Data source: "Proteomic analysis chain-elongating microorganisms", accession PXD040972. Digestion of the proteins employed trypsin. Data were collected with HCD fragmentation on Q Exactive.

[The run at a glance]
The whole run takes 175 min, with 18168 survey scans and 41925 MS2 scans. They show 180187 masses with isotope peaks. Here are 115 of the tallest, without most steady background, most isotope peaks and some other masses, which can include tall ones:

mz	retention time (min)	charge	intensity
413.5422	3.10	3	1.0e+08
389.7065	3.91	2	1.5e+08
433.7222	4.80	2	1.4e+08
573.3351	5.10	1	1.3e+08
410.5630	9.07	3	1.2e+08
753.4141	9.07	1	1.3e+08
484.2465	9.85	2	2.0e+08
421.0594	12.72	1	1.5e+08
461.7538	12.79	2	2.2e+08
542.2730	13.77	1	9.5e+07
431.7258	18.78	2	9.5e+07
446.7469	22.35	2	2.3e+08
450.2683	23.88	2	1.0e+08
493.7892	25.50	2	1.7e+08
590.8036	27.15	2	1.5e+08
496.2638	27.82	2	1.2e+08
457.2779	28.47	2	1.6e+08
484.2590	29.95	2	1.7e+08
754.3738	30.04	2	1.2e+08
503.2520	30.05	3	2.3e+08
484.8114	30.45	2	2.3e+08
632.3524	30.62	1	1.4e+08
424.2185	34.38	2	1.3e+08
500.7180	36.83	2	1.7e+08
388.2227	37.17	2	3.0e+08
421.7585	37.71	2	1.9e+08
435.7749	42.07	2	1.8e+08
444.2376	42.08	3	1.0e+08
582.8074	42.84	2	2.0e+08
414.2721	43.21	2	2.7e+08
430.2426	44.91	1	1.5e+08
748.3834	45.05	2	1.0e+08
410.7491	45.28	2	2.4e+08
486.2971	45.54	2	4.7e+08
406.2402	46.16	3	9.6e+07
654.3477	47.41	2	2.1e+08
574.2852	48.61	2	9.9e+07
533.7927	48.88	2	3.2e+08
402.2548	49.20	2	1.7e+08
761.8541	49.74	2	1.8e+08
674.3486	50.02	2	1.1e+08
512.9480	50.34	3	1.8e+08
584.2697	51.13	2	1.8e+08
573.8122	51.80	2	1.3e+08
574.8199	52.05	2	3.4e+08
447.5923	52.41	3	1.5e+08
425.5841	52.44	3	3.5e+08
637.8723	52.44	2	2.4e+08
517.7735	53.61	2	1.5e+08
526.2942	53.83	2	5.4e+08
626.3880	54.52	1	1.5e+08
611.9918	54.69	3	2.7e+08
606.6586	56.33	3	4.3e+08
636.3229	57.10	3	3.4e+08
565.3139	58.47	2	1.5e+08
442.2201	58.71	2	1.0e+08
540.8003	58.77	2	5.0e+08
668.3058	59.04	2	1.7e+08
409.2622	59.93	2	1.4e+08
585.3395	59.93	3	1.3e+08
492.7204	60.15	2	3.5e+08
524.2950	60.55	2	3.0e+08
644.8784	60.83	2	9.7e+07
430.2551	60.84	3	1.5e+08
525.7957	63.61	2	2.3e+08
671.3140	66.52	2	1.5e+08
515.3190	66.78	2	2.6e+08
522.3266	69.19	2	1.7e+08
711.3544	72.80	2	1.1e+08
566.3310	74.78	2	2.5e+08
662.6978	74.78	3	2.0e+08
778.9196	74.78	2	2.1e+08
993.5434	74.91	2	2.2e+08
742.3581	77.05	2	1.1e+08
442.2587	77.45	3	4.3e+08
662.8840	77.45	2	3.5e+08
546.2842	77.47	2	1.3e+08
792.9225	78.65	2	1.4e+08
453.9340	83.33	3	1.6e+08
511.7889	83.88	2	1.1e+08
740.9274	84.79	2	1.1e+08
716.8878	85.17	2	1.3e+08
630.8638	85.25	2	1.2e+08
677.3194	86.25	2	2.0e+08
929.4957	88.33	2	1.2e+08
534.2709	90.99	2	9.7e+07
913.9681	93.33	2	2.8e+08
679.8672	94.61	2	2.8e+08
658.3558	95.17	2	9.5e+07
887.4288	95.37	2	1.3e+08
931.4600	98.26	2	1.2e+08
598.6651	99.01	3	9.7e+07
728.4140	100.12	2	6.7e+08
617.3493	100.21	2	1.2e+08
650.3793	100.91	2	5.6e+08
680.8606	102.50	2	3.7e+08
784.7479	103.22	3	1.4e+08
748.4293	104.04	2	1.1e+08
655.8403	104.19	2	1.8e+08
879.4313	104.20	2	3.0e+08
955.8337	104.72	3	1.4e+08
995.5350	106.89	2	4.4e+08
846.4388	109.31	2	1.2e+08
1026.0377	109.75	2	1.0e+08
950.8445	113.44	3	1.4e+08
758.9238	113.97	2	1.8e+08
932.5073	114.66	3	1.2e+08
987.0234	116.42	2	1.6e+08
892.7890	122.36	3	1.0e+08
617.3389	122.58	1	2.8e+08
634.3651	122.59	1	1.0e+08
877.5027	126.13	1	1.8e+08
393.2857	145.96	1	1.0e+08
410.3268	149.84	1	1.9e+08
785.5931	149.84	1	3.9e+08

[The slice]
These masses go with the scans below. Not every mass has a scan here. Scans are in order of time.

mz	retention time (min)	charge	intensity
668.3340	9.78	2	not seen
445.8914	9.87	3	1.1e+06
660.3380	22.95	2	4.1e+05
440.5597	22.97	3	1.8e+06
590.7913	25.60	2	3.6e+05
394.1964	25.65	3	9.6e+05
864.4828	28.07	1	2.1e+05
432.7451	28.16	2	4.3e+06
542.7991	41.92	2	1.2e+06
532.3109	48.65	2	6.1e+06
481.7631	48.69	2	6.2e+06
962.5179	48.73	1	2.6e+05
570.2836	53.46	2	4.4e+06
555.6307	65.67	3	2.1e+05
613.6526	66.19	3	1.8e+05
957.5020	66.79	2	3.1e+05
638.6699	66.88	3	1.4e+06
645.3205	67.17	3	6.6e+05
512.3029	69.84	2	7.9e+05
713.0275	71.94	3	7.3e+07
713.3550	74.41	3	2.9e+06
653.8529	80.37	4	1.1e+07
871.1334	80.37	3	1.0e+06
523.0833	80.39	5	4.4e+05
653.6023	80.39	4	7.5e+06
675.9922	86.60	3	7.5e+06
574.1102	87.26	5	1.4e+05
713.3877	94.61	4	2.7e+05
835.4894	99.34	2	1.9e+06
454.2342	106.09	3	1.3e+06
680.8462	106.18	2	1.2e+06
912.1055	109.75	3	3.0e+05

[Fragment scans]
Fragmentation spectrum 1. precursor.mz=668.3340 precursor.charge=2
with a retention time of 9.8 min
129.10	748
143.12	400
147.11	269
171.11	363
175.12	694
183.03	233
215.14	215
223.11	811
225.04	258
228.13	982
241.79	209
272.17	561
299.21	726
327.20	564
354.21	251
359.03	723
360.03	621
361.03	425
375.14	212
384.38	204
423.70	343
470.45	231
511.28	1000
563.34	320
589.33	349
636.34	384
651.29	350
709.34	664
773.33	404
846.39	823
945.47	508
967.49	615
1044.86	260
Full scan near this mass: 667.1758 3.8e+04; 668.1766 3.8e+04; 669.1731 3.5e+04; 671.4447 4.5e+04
Top candidate: GLGVVHM(+15.99)DHQAR
P(correct): 0.98
Explained peaks: 143.12 is a2; 171.11 is b2; 175.12 is y1; 228.13 is b3; 299.21 is a4; 327.20 is b4; 511.28 is y4; 563.34 is b6; 636.34 is parent-CH4SO++; 709.34 is y6-CH4SO; 773.33 is y6; 945.47 is y8-CH4SO

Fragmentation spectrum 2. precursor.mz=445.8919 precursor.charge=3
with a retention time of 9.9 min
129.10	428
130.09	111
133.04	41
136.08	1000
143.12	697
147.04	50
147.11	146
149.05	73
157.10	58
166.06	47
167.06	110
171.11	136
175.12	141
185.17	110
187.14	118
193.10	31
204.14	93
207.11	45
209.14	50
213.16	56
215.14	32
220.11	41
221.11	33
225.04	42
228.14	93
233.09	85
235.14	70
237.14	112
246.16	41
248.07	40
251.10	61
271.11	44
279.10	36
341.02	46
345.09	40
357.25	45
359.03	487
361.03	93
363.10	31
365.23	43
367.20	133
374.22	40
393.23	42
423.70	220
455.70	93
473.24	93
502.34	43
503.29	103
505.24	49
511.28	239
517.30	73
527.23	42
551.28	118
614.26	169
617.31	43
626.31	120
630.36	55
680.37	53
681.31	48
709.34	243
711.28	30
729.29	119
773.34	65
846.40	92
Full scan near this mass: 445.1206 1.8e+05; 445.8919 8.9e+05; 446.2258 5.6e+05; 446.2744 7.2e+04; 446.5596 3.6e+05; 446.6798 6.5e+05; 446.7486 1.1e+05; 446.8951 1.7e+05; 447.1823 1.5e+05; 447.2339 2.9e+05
Same neutral mass as scan 1, in a different charge state and at about the same time. Shared peaks include that scan's b2, b3, y1, y4 and y6.
Top candidate: GLGVVHM(+15.99)DHQAR
P(correct): 0.99
Explained peaks: 143.12 is a2; 171.11 is b2; 175.12 is y1; 228.14 is b3; 246.16 is y2; 374.22 is y3; 393.23 is internal GVVH; 423.70 is y7-CH4SO++; 455.70 is y7++; 473.24 is y8-CH4SO++; 505.24 is y8++; 511.28 is y4; 626.31 is y5; 709.34 is y6-CH4SO; 773.34 is y6; 846.40 is y7-CH4SO
Probable second peptide in the scan: YDSC(+57.02)YGK (2+), giving 147.11 is y1; 204.14 is y2; 279.10 is b2; 367.20 is y3; 527.23 is y4; 614.26 is y5; 729.29 is y6

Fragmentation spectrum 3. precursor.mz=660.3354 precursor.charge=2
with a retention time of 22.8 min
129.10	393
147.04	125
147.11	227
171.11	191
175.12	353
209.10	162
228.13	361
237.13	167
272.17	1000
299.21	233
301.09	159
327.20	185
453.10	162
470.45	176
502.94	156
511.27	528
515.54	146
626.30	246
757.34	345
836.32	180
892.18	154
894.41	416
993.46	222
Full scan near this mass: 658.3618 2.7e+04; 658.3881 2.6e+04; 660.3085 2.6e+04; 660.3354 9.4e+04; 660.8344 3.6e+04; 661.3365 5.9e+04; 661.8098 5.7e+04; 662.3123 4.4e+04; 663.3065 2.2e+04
Against scan 1, the neutral mass is about 16.00 Da lighter. The peaks in common include scan 1's b2, b3, b4, y1 and y4. Shifted by that mass: that scan's y6 to 757.34.
Top candidate: GLGVVHMDHQAR
P(correct): 0.99
Explained peaks: 171.11 is b2; 175.12 is y1; 228.13 is b3; 237.13 is internal VH; 299.21 is a4; 327.20 is b4; 511.27 is y4; 626.30 is y5; 757.34 is y6; 894.41 is y7; 993.46 is y8

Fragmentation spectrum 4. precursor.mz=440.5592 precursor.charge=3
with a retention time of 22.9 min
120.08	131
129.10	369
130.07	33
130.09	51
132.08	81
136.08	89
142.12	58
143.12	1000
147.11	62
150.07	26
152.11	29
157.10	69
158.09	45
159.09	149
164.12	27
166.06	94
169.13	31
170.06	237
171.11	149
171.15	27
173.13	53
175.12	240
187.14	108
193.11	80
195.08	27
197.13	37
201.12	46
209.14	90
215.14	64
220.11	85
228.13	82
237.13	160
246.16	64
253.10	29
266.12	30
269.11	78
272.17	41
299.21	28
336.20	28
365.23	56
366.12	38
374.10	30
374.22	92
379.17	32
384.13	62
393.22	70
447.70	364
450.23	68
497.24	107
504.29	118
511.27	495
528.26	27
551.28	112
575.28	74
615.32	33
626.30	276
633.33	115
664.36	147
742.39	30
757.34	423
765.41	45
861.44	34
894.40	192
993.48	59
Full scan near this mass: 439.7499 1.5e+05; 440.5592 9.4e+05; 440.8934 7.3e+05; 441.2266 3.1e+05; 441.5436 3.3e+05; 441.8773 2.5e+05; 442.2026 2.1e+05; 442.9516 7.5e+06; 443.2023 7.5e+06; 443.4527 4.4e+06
Same neutral mass as scan 3, in a different charge state and at about the same time. The peaks in common include that scan's b2, b3, y1, y4, y5, y6, y7 and y8.
Top candidate: GLGVVHMDHQAR
P(correct): 0.99
Explained peaks: 129.10 is internal GV-CO; 143.12 is a2; 157.10 is internal GV; 158.09 is y1-NH3; 171.11 is b2; 175.12 is y1; 209.14 is internal VH-CO; 228.13 is b3; 237.13 is internal VH; 246.16 is y2; 266.12 is internal HQ; 269.11 is internal HM; 336.20 is internal VVH; 374.22 is y3; 379.17 is y6++; 384.13 is internal HMD; 393.22 is internal GVVH; 447.70 is y7++; 497.24 is y8++; 511.27 is y4; 575.28 is y10++; 626.30 is y5; 757.34 is y6; 894.40 is y7; 993.48 is y8

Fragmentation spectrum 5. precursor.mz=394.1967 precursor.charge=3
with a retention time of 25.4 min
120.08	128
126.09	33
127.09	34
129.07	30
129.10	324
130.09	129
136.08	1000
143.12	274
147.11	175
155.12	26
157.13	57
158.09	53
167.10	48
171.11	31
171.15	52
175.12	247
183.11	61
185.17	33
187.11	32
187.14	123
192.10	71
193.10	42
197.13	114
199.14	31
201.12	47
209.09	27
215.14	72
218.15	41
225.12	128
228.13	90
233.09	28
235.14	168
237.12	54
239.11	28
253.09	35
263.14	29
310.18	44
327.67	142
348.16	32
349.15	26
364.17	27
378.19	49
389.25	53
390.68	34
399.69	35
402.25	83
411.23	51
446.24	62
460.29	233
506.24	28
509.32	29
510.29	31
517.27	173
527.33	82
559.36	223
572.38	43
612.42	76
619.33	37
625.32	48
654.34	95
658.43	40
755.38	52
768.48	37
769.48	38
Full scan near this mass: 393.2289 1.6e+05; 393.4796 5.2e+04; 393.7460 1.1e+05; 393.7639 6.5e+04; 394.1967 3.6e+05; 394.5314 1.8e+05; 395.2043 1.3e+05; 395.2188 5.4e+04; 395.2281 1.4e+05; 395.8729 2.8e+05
Top candidate: YVYTHDINR
P(correct): 0.99
Explained peaks: 136.08 is Imm-Y; 158.09 is y1-NH3; 175.12 is y1; 235.14 is a2; 263.14 is b2; 327.67 is y5++; 378.19 is y6++; 402.25 is y3; 517.27 is y4; 654.34 is y5; 755.38 is y6

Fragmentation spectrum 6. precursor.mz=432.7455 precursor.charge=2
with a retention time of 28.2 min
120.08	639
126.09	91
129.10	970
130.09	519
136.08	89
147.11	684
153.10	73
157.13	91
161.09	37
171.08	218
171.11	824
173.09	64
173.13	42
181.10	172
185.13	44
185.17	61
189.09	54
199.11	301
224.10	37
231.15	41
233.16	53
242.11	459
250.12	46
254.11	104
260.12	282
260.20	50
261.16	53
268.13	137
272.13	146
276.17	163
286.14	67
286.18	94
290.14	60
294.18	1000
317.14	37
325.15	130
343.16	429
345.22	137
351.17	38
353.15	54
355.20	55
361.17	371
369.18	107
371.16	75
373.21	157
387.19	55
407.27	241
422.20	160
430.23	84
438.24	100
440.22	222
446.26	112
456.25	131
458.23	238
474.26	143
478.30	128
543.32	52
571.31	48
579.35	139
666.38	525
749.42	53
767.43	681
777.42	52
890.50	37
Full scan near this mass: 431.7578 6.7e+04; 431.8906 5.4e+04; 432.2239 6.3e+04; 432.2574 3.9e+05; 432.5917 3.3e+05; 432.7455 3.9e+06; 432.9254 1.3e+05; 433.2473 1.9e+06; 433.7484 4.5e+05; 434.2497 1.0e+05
Top candidate: PTSTAIFK
P(correct): 0.99
Explained peaks: 120.08 is Imm-F; 129.10 is y1-H2O; 130.09 is y1-NH3; 147.11 is y1; 157.13 is internal AI-CO; 161.09 is internal TS-CO; 171.08 is internal TS-H2O; 171.11 is a2; 173.09 is internal TA; 181.10 is b2-H2O; 185.13 is internal AI; 189.09 is internal TS; 199.11 is b2; 233.16 is internal IF-CO; 242.11 is internal STA-H2O; 260.12 is internal STA; 261.16 is internal IF; 268.13 is b3-H2O; 272.13 is internal TST-H2O; 276.17 is y2-H2O; 286.14 is b3; 286.18 is internal TAI; 290.14 is internal TST; 294.18 is y2; 361.17 is internal TSTA; 369.18 is b4-H2O; 373.21 is internal STAI; 387.19 is b4; 407.27 is y3; 430.23 is a5; 440.22 is b5-H2O; 458.23 is b5; 478.30 is y4; 543.32 is a6; 571.31 is b6; 579.35 is y5; 666.38 is y6; 749.42 is y7-H2O; 767.43 is y7

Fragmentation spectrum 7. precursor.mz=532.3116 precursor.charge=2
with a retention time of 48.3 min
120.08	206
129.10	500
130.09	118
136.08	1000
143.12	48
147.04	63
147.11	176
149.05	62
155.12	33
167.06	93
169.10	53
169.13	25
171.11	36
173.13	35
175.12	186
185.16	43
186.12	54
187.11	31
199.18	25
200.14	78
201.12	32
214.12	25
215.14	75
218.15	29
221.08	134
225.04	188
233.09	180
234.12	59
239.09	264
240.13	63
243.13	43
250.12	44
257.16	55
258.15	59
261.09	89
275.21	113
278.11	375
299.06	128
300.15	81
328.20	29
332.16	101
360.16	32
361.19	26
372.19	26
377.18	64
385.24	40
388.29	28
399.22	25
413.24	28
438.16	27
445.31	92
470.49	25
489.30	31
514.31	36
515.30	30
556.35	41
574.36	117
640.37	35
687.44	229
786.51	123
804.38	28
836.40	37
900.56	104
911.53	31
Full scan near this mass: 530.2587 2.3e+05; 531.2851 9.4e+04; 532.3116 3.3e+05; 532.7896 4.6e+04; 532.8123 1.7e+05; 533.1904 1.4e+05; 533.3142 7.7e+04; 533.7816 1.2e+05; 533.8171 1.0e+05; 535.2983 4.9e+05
Top candidate: YNVLEGLKK
P(correct): 0.99
Explained peaks: 129.10 is y1-H2O; 130.09 is y1-NH3; 136.08 is Imm-Y; 143.12 is internal GL-CO; 147.11 is y1; 171.11 is internal GL; 186.12 is internal NV-CO; 214.12 is internal NV; 215.14 is internal LE-CO; 243.13 is internal LE; 250.12 is a2; 261.09 is b2-NH3; 275.21 is y2; 278.11 is b2; 300.15 is internal LEG; 360.16 is b3-NH3; 377.18 is b3; 385.24 is y7-NH3++; 388.29 is y3; 399.22 is internal VLEG; 413.24 is internal LEGL; 445.31 is y4; 556.35 is y5-H2O; 574.36 is y5; 687.44 is y6; 786.51 is y7; 900.56 is y8

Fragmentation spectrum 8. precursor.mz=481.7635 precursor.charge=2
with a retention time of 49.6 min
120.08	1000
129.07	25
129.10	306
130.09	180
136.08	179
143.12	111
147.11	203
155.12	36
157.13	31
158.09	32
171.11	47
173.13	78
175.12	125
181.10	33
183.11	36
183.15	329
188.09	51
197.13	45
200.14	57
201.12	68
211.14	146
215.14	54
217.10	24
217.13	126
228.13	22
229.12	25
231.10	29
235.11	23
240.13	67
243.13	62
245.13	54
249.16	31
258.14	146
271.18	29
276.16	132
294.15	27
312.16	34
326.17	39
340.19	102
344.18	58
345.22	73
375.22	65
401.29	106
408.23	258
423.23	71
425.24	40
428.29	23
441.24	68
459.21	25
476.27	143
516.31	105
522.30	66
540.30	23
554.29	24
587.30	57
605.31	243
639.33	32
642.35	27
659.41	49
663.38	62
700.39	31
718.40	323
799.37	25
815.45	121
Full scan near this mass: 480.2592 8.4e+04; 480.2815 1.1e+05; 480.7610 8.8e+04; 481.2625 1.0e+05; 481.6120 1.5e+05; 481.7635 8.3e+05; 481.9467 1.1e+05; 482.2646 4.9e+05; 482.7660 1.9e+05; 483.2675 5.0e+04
Top candidate: FPLETVEK
P(correct): 0.99
Explained peaks: 120.08 is Imm-F; 129.10 is y1-H2O; 130.09 is y1-NH3; 147.11 is y1; 173.13 is internal TV-CO; 183.11 is internal TV-H2O; 183.15 is internal PL-CO; 201.12 is internal TV; 211.14 is internal PL; 215.14 is internal LE-CO; 217.13 is a2; 229.12 is internal VE; 231.10 is internal ET; 243.13 is internal LE; 245.13 is b2; 258.14 is y2-H2O; 276.16 is y2; 326.17 is internal LET-H2O; 340.19 is internal PLE; 344.18 is internal LET; 375.22 is y3; 408.23 is y7++; 441.24 is internal PLET; 459.21 is internal ETVE; 476.27 is y4; 540.30 is internal PLETV; 587.30 is y5-H2O; 605.31 is y5; 700.39 is y6-H2O; 718.40 is y6; 815.45 is y7

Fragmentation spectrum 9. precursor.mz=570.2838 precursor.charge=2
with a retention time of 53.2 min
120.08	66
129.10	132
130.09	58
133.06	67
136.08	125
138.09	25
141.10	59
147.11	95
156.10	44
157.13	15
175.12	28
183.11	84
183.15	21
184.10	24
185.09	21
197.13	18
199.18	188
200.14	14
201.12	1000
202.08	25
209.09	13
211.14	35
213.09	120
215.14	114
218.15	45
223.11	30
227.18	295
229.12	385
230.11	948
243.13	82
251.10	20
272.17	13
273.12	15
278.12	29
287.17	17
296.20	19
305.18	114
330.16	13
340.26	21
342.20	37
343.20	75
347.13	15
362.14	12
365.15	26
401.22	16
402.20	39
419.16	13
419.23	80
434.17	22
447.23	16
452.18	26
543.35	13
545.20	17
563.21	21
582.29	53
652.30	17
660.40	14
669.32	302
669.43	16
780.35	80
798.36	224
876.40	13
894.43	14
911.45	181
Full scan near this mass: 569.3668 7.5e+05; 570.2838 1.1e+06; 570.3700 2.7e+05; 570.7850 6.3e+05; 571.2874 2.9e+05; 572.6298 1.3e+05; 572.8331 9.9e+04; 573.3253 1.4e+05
Top candidate: DLLESYNSAK
P(correct): 0.99
Explained peaks: 129.10 is y1-H2O; 130.09 is y1-NH3; 136.08 is Imm-Y; 147.11 is y1; 199.18 is internal LL-CO; 200.14 is y2-H2O; 201.12 is a2; 202.08 is internal NS; 215.14 is internal LE-CO; 218.15 is y2; 223.11 is internal SY-CO; 227.18 is internal LL; 229.12 is b2; 243.13 is internal LE; 251.10 is internal SY; 273.12 is internal NSA; 278.12 is internal YN; 287.17 is y3-H2O; 305.18 is y3; 342.20 is b3; 347.13 is internal SYN-H2O; 365.15 is internal SYN; 401.22 is y4-H2O; 402.20 is y4-NH3; 419.23 is y4; 582.29 is y5; 652.30 is y6-NH3; 669.32 is y6; 780.35 is y7-H2O; 798.36 is y7; 894.43 is y8-NH3; 911.45 is y8

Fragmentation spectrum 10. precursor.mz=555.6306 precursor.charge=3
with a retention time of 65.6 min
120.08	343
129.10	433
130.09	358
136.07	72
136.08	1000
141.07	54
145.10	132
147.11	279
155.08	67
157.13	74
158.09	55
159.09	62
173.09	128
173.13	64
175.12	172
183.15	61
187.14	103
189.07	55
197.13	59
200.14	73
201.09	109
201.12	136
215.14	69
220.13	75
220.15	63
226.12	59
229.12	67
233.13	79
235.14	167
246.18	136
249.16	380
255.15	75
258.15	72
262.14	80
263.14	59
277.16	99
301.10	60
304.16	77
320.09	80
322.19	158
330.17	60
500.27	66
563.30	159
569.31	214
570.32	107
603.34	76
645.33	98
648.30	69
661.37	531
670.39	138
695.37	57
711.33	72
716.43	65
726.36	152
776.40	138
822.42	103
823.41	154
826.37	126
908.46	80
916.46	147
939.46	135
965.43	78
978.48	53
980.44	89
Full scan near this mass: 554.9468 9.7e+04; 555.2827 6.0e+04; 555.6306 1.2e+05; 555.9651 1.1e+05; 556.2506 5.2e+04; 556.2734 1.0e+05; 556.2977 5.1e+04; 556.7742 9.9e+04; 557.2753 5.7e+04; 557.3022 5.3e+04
Top candidate: LYVSDNEKLEEVVK
P(correct): 0.95
Explained peaks: 129.10 is y1-H2O; 130.09 is y1-NH3; 136.08 is Imm-Y; 147.11 is y1; 173.13 is y3++; 246.18 is y2; 249.16 is a2; 277.16 is b2; 500.27 is internal EKLE; 603.34 is y5; 645.33 is y11++; 716.43 is y6; 776.40 is y13++

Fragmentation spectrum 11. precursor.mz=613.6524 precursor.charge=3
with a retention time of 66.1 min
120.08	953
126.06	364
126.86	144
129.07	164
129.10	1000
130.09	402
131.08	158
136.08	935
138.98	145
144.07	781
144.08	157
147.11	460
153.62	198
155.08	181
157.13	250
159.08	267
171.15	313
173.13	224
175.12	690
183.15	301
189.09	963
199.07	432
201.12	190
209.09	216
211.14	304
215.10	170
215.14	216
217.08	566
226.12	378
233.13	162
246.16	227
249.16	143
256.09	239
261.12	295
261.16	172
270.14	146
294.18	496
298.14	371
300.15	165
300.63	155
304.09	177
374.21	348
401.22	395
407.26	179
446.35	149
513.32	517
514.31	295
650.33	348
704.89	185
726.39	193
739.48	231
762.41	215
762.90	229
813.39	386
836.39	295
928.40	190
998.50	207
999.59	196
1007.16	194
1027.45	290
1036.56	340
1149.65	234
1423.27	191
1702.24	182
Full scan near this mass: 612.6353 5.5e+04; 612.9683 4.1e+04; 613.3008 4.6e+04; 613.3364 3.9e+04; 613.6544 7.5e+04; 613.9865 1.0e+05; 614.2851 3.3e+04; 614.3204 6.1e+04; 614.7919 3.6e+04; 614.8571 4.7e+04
Top candidate: DTVDSATLDKEKEIFK
P(correct): 0.98
Explained peaks: 120.08 is Imm-F; 129.10 is y1-H2O; 130.09 is y1-NH3; 147.11 is y1; 189.09 is a2; 199.07 is b2-H2O; 217.08 is b2; 294.18 is y2; 298.14 is b3-H2O; 407.26 is y3; 704.89 is y12++; 762.41 is y13++; 762.90 is y13++ M+1; 1036.56 is y8; 1149.65 is y9

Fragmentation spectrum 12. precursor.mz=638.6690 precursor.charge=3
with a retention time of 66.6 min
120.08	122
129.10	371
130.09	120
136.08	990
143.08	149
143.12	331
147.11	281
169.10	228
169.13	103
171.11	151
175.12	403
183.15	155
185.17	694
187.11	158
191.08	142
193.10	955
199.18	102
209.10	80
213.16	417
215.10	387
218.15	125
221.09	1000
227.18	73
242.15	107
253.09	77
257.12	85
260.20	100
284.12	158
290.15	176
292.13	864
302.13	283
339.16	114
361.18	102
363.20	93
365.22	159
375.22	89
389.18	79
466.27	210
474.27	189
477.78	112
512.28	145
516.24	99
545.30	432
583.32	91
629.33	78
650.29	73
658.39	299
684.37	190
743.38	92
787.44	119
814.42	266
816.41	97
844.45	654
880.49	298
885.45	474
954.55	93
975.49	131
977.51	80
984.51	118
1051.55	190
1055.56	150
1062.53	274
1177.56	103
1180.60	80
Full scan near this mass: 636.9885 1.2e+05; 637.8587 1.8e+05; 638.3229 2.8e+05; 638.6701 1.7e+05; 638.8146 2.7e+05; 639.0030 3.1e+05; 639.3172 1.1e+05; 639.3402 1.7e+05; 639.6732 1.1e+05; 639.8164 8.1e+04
Top candidate: IVVGYTTEGNPVTAHDLK
P(correct): 0.99
Explained peaks: 129.10 is y1-H2O; 130.09 is y1-NH3; 136.08 is Imm-Y; 147.11 is y1; 185.17 is a2; 213.16 is b2; 260.20 is y2; 375.22 is y3; 512.28 is y4; 583.32 is y5; 684.37 is y6; 880.49 is y8; 977.51 is y9-NH3; 1051.55 is y10; 1180.60 is y11

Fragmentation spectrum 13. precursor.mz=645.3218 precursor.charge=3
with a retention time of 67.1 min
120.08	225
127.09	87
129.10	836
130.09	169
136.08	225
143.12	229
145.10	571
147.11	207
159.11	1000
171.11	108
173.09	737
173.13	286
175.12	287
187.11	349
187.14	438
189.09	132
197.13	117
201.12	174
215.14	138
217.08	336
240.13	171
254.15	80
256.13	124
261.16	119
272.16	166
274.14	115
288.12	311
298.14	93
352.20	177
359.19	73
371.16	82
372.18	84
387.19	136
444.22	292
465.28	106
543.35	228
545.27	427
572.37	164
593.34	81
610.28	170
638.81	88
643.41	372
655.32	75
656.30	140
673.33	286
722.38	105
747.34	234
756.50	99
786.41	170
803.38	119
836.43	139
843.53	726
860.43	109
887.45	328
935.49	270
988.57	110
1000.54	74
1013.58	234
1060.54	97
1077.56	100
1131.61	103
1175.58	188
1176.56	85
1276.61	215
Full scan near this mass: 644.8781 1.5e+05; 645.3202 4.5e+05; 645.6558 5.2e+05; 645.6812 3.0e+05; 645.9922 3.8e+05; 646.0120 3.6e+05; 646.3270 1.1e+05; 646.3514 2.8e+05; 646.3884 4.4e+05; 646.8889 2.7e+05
Top candidate: TAVSEAVTN(+0.98)SIIHGYENK
P(correct): 0.99
Explained peaks: 129.10 is y1-H2O; 130.09 is y1-NH3; 136.08 is Imm-Y; 145.10 is a2; 147.11 is y1; 173.09 is b2; 254.15 is b3-H2O; 261.16 is y2; 272.16 is b3; 288.12 is internal SEA; 359.19 is b4; 610.28 is y5; 638.81 is y11++; 747.34 is y6; 860.43 is y7; 1060.54 is y9; 1175.58 is y10; 1276.61 is y11

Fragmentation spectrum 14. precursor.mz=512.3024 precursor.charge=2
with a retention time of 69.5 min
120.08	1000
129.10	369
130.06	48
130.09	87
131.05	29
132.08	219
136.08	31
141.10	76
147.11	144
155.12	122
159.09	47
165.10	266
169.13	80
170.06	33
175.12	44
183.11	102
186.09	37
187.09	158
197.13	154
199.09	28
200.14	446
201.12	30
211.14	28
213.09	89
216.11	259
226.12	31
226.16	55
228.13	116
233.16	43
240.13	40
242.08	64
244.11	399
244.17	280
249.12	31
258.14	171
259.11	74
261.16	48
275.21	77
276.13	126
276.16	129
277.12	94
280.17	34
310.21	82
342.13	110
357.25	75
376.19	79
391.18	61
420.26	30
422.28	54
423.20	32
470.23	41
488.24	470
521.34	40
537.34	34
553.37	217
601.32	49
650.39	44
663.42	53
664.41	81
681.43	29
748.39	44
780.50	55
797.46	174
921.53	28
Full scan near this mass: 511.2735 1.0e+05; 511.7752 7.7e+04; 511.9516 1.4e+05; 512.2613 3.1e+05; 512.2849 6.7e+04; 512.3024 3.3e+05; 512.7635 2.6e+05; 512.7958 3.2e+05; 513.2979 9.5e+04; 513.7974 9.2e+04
Top candidate: GWVQPVLPK
P(correct): 0.99
Explained peaks: 129.10 is y1-H2O; 130.09 is y1-NH3; 147.11 is y1; 159.09 is Imm-W; 216.11 is a2; 226.16 is y2-H2O; 244.11 is b2; 244.17 is y2; 310.21 is internal PVL; 357.25 is y3; 553.37 is y5; 664.41 is y6-NH3; 681.43 is y6; 780.50 is y7
Probable second peptide in the scan: NIFEVFKK (2+), giving 228.13 is b2; 275.21 is y2; 422.28 is y3; 521.34 is y4; 650.39 is y5; 797.46 is y6

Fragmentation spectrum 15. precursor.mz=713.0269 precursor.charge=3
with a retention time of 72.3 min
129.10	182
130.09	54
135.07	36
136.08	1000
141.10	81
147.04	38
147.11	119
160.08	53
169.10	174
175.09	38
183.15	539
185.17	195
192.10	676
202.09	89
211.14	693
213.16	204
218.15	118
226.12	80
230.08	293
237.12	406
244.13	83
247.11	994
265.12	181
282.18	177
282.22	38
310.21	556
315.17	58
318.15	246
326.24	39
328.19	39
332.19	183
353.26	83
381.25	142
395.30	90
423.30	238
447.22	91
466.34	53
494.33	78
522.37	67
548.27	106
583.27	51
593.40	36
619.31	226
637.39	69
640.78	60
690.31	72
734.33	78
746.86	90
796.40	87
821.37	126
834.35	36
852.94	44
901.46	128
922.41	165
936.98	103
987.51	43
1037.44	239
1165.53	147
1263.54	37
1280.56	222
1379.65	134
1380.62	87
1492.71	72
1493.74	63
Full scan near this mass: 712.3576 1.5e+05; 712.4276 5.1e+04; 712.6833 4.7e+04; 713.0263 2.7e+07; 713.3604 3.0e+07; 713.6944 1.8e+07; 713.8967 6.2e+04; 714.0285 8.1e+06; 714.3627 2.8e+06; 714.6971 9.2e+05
Top candidate: YTAPLVLVDKDTSDATDNAK
P(correct): 0.99
Explained peaks: 129.10 is y1-H2O; 130.09 is y1-NH3; 136.08 is Imm-Y; 141.10 is internal AP-CO; 147.11 is y1; 169.10 is internal AP; 183.15 is internal PL-CO; 185.17 is internal LV-CO; 211.14 is internal PL; 213.16 is internal LV; 218.15 is y2; 237.12 is a2; 244.13 is internal DK; 247.11 is b2-H2O; 265.12 is b2; 282.18 is internal APL; 310.21 is internal PLV; 315.17 is y3-NH3; 318.15 is b3-H2O; 326.24 is internal LVL; 328.19 is internal LVD; 332.19 is y3; 381.25 is internal APLV; 423.30 is internal PLVL; 447.22 is y4; 522.37 is internal PLVLV; 548.27 is y5; 583.27 is y11++; 619.31 is y6; 637.39 is internal PLVLVD; 640.78 is y12++; 690.31 is y13++; 734.33 is y7; 746.86 is y14++; 796.40 is y15++; 821.37 is y8; 852.94 is y16++; 901.46 is y17++; 922.41 is y9; 936.98 is y18++; 987.51 is y19++; 1037.44 is y10; 1165.53 is y11; 1263.54 is y12-NH3; 1280.56 is y12; 1492.71 is y14

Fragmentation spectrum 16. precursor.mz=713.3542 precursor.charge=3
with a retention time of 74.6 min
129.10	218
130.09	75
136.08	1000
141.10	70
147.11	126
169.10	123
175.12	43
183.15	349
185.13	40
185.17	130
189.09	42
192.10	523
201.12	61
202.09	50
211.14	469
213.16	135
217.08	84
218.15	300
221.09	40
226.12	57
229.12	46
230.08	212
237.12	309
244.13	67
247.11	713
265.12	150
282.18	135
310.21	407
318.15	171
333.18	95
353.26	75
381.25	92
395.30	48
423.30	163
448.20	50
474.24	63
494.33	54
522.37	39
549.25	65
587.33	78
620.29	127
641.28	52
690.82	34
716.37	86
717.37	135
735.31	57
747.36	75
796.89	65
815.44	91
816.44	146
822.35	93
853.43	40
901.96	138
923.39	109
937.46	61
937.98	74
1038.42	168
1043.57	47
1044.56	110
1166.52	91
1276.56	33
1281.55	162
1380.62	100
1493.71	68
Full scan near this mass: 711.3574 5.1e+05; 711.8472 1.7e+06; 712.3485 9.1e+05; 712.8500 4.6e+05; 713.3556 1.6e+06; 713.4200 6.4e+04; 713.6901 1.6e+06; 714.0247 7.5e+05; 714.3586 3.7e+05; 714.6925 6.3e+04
Relative to scan 15, this peptide measures about 0.98 Da heavier. Shared peaks include that scan's b2, y1 and y2. Shifted by that mass: that scan's y3 to 333.18, y4 to 448.20, y5 to 549.25, y6 to 620.29, y7 to 735.31.
Top candidate: YTAPLVLVDKDTSDATDN(+0.98)AK
P(correct): 0.99
Explained peaks: 129.10 is y1-H2O; 130.09 is y1-NH3; 136.08 is Imm-Y; 141.10 is internal AP-CO; 147.11 is y1; 169.10 is internal AP; 183.15 is internal PL-CO; 185.17 is internal LV-CO; 189.09 is internal TS; 201.12 is y2-NH3; 211.14 is internal PL; 213.16 is internal LV; 217.08 is internal DT; 218.15 is y2; 237.12 is a2; 244.13 is internal DK; 247.11 is b2-H2O; 265.12 is b2; 282.18 is internal APL; 310.21 is internal PLV; 318.15 is b3-H2O; 333.18 is y3; 381.25 is internal APLV; 423.30 is internal PLVL; 448.20 is y4; 522.37 is internal PLVLV; 549.25 is y5; 620.29 is y6; 641.28 is y12++; 690.82 is y13++; 735.31 is y7; 747.36 is y14++; 796.89 is y15++; 822.35 is y8; 853.43 is y16++; 901.96 is y17++; 923.39 is y9; 1038.42 is y10; 1166.52 is y11; 1281.55 is y12; 1380.62 is y13; 1493.71 is y14

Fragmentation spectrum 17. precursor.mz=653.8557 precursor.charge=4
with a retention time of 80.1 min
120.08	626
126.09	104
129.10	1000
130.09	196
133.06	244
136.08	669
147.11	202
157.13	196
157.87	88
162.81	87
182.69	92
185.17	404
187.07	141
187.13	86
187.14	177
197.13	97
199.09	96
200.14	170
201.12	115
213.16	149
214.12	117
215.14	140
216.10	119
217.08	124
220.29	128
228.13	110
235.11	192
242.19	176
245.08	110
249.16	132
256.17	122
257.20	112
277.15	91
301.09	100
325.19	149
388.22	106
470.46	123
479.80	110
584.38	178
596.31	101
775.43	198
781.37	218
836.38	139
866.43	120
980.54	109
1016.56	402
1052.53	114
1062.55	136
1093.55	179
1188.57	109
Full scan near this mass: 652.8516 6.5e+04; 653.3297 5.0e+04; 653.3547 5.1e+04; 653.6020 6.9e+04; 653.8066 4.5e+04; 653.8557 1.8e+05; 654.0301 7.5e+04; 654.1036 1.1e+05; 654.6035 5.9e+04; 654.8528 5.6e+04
Top candidate: KKEVVFDTDEYIKPGTTVETLAK via the M+1 peak
P(correct): 0.85
Runners-up: anything else, probability 0.15
Explained peaks: 120.08 is Imm-F; 129.10 is b2++; 130.09 is y1-NH3; 136.08 is Imm-Y; 147.11 is y1; 187.14 is internal TL-CO; 197.13 is internal TL-H2O; 200.14 is y2-H2O; 201.12 is y2-NH3; 215.14 is internal TL; 217.08 is internal DT; 242.19 is internal IK; 245.08 is internal DE; 249.16 is internal YI-CO; 257.20 is b2; 277.15 is internal YI; 584.38 is b5; 596.31 is b10++; 775.43 is y14++; 1016.56 is y10; 1062.55 is b9

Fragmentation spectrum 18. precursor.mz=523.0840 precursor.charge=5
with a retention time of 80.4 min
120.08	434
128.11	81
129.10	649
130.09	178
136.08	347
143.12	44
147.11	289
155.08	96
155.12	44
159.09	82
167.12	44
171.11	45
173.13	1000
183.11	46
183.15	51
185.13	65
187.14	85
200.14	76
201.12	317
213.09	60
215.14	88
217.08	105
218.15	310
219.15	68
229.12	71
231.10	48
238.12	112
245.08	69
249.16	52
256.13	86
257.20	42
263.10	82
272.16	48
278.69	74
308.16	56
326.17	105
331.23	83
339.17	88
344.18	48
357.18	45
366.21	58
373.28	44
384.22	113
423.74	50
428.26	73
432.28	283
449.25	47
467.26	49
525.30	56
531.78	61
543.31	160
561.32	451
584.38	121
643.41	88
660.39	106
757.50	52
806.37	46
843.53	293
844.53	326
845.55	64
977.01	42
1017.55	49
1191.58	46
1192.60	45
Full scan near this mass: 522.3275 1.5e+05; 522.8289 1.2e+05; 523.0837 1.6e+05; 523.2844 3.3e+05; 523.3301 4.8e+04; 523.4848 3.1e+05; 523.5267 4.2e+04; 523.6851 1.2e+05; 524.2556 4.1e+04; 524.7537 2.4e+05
Top candidate: KKEVVFDTDEYIKPGTTVETLAK
P(correct): 0.99
Explained peaks: 120.08 is Imm-F; 129.10 is b2++; 130.09 is y1-NH3; 136.08 is Imm-Y; 147.11 is y1; 155.08 is internal PG; 185.13 is internal LA; 187.14 is internal TL-CO; 200.14 is y2-H2O; 201.12 is y2-NH3; 213.09 is internal ET-H2O; 215.14 is internal TL; 217.08 is internal DT; 218.15 is y2; 229.12 is internal EV; 231.10 is internal ET; 238.12 is internal PGT-H2O; 245.08 is internal DE; 256.13 is internal PGT; 257.20 is b2; 263.10 is internal FD; 272.16 is y5-H2O++; 326.17 is internal ETL-H2O; 331.23 is y3; 344.18 is internal ETL; 357.18 is internal PGTT; 384.22 is internal KPGT; 423.74 is b7++; 432.28 is y4; 531.78 is b9++; 543.31 is y5-H2O; 561.32 is y5; 584.38 is b5; 660.39 is y6; 1191.58 is b10

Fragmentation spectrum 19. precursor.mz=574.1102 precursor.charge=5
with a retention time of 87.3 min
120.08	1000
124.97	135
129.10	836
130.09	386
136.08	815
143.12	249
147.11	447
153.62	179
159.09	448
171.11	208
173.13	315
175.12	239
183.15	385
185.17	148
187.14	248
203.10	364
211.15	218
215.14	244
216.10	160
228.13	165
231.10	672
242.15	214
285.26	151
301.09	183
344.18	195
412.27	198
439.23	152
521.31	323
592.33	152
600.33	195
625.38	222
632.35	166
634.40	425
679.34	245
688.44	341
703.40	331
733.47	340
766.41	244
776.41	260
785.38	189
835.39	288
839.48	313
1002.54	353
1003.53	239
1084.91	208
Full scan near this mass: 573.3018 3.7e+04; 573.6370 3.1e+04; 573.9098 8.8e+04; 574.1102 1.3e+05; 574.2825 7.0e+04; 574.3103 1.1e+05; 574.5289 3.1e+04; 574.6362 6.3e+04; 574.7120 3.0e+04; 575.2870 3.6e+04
Top candidate: TEIPIPM(+15.99)DKPQVGSILQYDVNVHKK via the M+1 peak
P(correct): 0.90
Explained peaks: 129.10 is y1-H2O; 130.09 is y1-NH3; 136.08 is Imm-Y; 147.11 is y1; 203.10 is a2; 231.10 is b2; 344.18 is b3; 412.27 is y3; 625.38 is y5; 839.48 is y7; 1002.54 is y8

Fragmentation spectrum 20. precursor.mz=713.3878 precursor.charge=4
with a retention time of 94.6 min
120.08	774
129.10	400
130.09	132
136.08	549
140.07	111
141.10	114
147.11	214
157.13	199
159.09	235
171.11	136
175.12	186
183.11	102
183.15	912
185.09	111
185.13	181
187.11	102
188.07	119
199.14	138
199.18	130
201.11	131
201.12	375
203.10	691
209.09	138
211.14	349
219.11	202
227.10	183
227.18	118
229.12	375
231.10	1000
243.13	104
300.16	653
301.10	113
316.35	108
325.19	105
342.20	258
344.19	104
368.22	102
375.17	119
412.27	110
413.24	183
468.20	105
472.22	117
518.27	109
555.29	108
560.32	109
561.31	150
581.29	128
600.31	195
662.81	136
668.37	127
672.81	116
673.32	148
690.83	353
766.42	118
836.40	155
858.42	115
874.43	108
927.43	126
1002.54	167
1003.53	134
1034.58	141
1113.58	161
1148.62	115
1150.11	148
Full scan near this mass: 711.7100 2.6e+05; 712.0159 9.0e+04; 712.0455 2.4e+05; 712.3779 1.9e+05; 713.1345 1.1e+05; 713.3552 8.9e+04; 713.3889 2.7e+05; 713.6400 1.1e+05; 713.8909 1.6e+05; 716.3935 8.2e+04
Top candidate: TEIPIPMDKPQVGSILQYDVNVHKK via the M+1 peak
P(correct): 0.90
Explained peaks: 129.10 is y1-H2O; 130.09 is y1-NH3; 136.08 is Imm-Y; 147.11 is y1; 203.10 is a2; 231.10 is b2; 325.19 is internal PQV; 344.19 is b3; 375.17 is internal MDK; 412.27 is y3; 472.22 is internal PMDK; 1002.54 is y8; 1034.58 is y18++; 1113.58 is y9-NH3; 1148.62 is y20++

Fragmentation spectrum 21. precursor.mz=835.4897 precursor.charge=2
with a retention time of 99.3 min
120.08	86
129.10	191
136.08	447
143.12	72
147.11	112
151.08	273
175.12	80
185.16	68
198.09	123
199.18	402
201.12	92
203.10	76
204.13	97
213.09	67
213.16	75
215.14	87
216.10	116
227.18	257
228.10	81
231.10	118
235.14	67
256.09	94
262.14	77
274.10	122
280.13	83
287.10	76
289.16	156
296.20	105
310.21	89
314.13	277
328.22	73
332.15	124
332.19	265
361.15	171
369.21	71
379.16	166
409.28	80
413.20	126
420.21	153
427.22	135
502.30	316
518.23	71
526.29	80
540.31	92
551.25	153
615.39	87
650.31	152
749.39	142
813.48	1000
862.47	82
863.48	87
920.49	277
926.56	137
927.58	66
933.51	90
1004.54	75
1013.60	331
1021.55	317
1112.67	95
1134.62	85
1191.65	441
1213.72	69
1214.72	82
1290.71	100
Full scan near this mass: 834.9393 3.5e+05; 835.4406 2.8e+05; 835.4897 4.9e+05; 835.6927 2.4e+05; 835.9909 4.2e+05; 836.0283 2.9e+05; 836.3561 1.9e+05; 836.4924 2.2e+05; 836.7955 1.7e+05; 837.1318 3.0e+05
Top candidate: IITETVSIPTIGIGAGK
P(correct): 0.99
Explained peaks: 129.10 is y1-H2O; 147.11 is y1; 199.18 is a2; 204.13 is y2; 227.18 is b2; 310.21 is b3-H2O; 314.13 is internal TET-H2O; 328.22 is b3; 332.15 is internal TET; 332.19 is y4; 369.21 is internal PTIG; 502.30 is y6; 540.31 is b5-H2O; 615.39 is y7; 813.48 is y9; 926.56 is y10; 1013.60 is y11; 1112.67 is y12; 1213.72 is y13; 1214.72 is y13 M+1

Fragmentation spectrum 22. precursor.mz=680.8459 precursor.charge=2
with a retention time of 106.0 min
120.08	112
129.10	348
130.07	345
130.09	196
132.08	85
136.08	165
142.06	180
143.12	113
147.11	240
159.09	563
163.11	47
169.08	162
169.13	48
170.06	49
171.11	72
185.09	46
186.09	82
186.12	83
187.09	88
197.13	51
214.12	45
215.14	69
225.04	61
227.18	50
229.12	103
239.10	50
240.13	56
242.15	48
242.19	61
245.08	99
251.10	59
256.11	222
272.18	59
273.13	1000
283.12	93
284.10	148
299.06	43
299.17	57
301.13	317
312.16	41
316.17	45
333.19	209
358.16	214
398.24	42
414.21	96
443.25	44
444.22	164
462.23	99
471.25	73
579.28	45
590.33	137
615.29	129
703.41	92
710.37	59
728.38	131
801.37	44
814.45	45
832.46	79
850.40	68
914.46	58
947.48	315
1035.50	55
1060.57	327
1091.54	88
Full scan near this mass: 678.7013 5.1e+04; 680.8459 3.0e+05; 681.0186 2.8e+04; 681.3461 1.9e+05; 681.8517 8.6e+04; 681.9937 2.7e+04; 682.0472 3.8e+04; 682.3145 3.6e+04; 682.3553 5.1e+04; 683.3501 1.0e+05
Top candidate: NWLDEIKEWK
P(correct): 0.99
Explained peaks: 129.10 is y1-H2O; 130.09 is y1-NH3; 147.11 is y1; 159.09 is Imm-W; 229.12 is internal LD; 242.19 is internal IK; 245.08 is internal DE; 273.13 is a2; 283.12 is b2-H2O; 284.10 is b2-NH3; 301.13 is b2; 316.17 is y2-NH3; 333.19 is y2; 358.16 is internal LDE; 414.21 is b3; 444.22 is y3-H2O; 462.23 is y3; 471.25 is internal LDEI; 590.33 is y4; 703.41 is y5; 814.45 is y6-H2O; 832.46 is y6; 947.48 is y7; 1060.57 is y8

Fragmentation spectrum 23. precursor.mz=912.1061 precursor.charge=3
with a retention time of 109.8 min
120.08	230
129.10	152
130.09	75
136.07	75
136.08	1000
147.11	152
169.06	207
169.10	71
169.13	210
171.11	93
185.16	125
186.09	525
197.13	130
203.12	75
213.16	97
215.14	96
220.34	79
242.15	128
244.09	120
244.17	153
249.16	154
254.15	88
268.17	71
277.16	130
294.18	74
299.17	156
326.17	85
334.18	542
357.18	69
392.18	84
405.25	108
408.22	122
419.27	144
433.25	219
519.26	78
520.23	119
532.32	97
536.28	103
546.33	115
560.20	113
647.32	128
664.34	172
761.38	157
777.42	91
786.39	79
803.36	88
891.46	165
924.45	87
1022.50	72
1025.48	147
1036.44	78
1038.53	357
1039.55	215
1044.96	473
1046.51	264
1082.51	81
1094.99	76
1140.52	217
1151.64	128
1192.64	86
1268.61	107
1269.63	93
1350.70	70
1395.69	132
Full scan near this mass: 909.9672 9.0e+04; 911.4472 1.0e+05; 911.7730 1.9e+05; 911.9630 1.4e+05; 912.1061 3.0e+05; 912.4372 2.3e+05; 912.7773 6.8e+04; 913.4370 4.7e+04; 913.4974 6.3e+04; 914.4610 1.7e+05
Top candidate: IGYIVVPSEMDNFKDTYAAVC(+57.02)GAGR via the M+1 peak
P(correct): 0.90
Explained peaks: 120.08 is Imm-F; 136.08 is Imm-Y; 171.11 is b2; 186.09 is internal GAG; 242.15 is internal AAV; 334.18 is b3; 433.25 is internal GYIV; 520.23 is y5; 546.33 is b5; 560.20 is internal PSEMD; 761.38 is y8; 924.45 is y9; 1022.50 is b18++; 1025.48 is y10; 1036.44 is y19-NH3++; 1044.96 is y19++; 1140.52 is y11; 1268.61 is y12

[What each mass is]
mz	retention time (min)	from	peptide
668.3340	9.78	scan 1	GLGVVHM(+15.99)DHQAR
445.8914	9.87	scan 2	GLGVVHM(+15.99)DHQAR
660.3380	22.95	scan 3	GLGVVHMDHQAR
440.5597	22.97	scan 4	GLGVVHMDHQAR
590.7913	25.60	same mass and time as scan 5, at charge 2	YVYTHDINR
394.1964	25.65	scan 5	YVYTHDINR
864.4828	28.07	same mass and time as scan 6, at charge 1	PTSTAIFK
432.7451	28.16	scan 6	PTSTAIFK
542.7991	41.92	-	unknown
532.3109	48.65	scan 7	YNVLEGLKK
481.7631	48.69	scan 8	FPLETVEK
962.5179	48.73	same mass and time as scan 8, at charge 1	FPLETVEK
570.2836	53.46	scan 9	DLLESYNSAK
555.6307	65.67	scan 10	LYVSDNEKLEEVVK
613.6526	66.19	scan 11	DTVDSATLDKEKEIFK
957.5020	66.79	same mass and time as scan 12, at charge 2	IVVGYTTEGNPVTAHDLK
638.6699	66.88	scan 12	IVVGYTTEGNPVTAHDLK
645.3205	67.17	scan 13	TAVSEAVTN(+0.98)SIIHGYENK
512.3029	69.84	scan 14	GWVQPVLPK
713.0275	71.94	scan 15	YTAPLVLVDKDTSDATDNAK
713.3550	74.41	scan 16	YTAPLVLVDKDTSDATDN(+0.98)AK
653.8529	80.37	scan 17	KKEVVFDTDEYIKPGTTVETLAK via the M+1 peak
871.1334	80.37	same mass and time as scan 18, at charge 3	KKEVVFDTDEYIKPGTTVETLAK
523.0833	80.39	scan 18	KKEVVFDTDEYIKPGTTVETLAK
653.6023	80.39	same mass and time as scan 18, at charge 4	KKEVVFDTDEYIKPGTTVETLAK
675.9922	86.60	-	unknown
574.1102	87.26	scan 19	TEIPIPM(+15.99)DKPQVGSILQYDVNVHKK via the M+1 peak
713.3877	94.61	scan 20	TEIPIPMDKPQVGSILQYDVNVHKK via the M+1 peak
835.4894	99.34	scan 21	IITETVSIPTIGIGAGK
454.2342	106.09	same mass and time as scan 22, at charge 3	NWLDEIKEWK
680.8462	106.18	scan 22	NWLDEIKEWK
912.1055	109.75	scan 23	IGYIVVPSEMDNFKDTYAAVC(+57.02)GAGR via the M+1 peak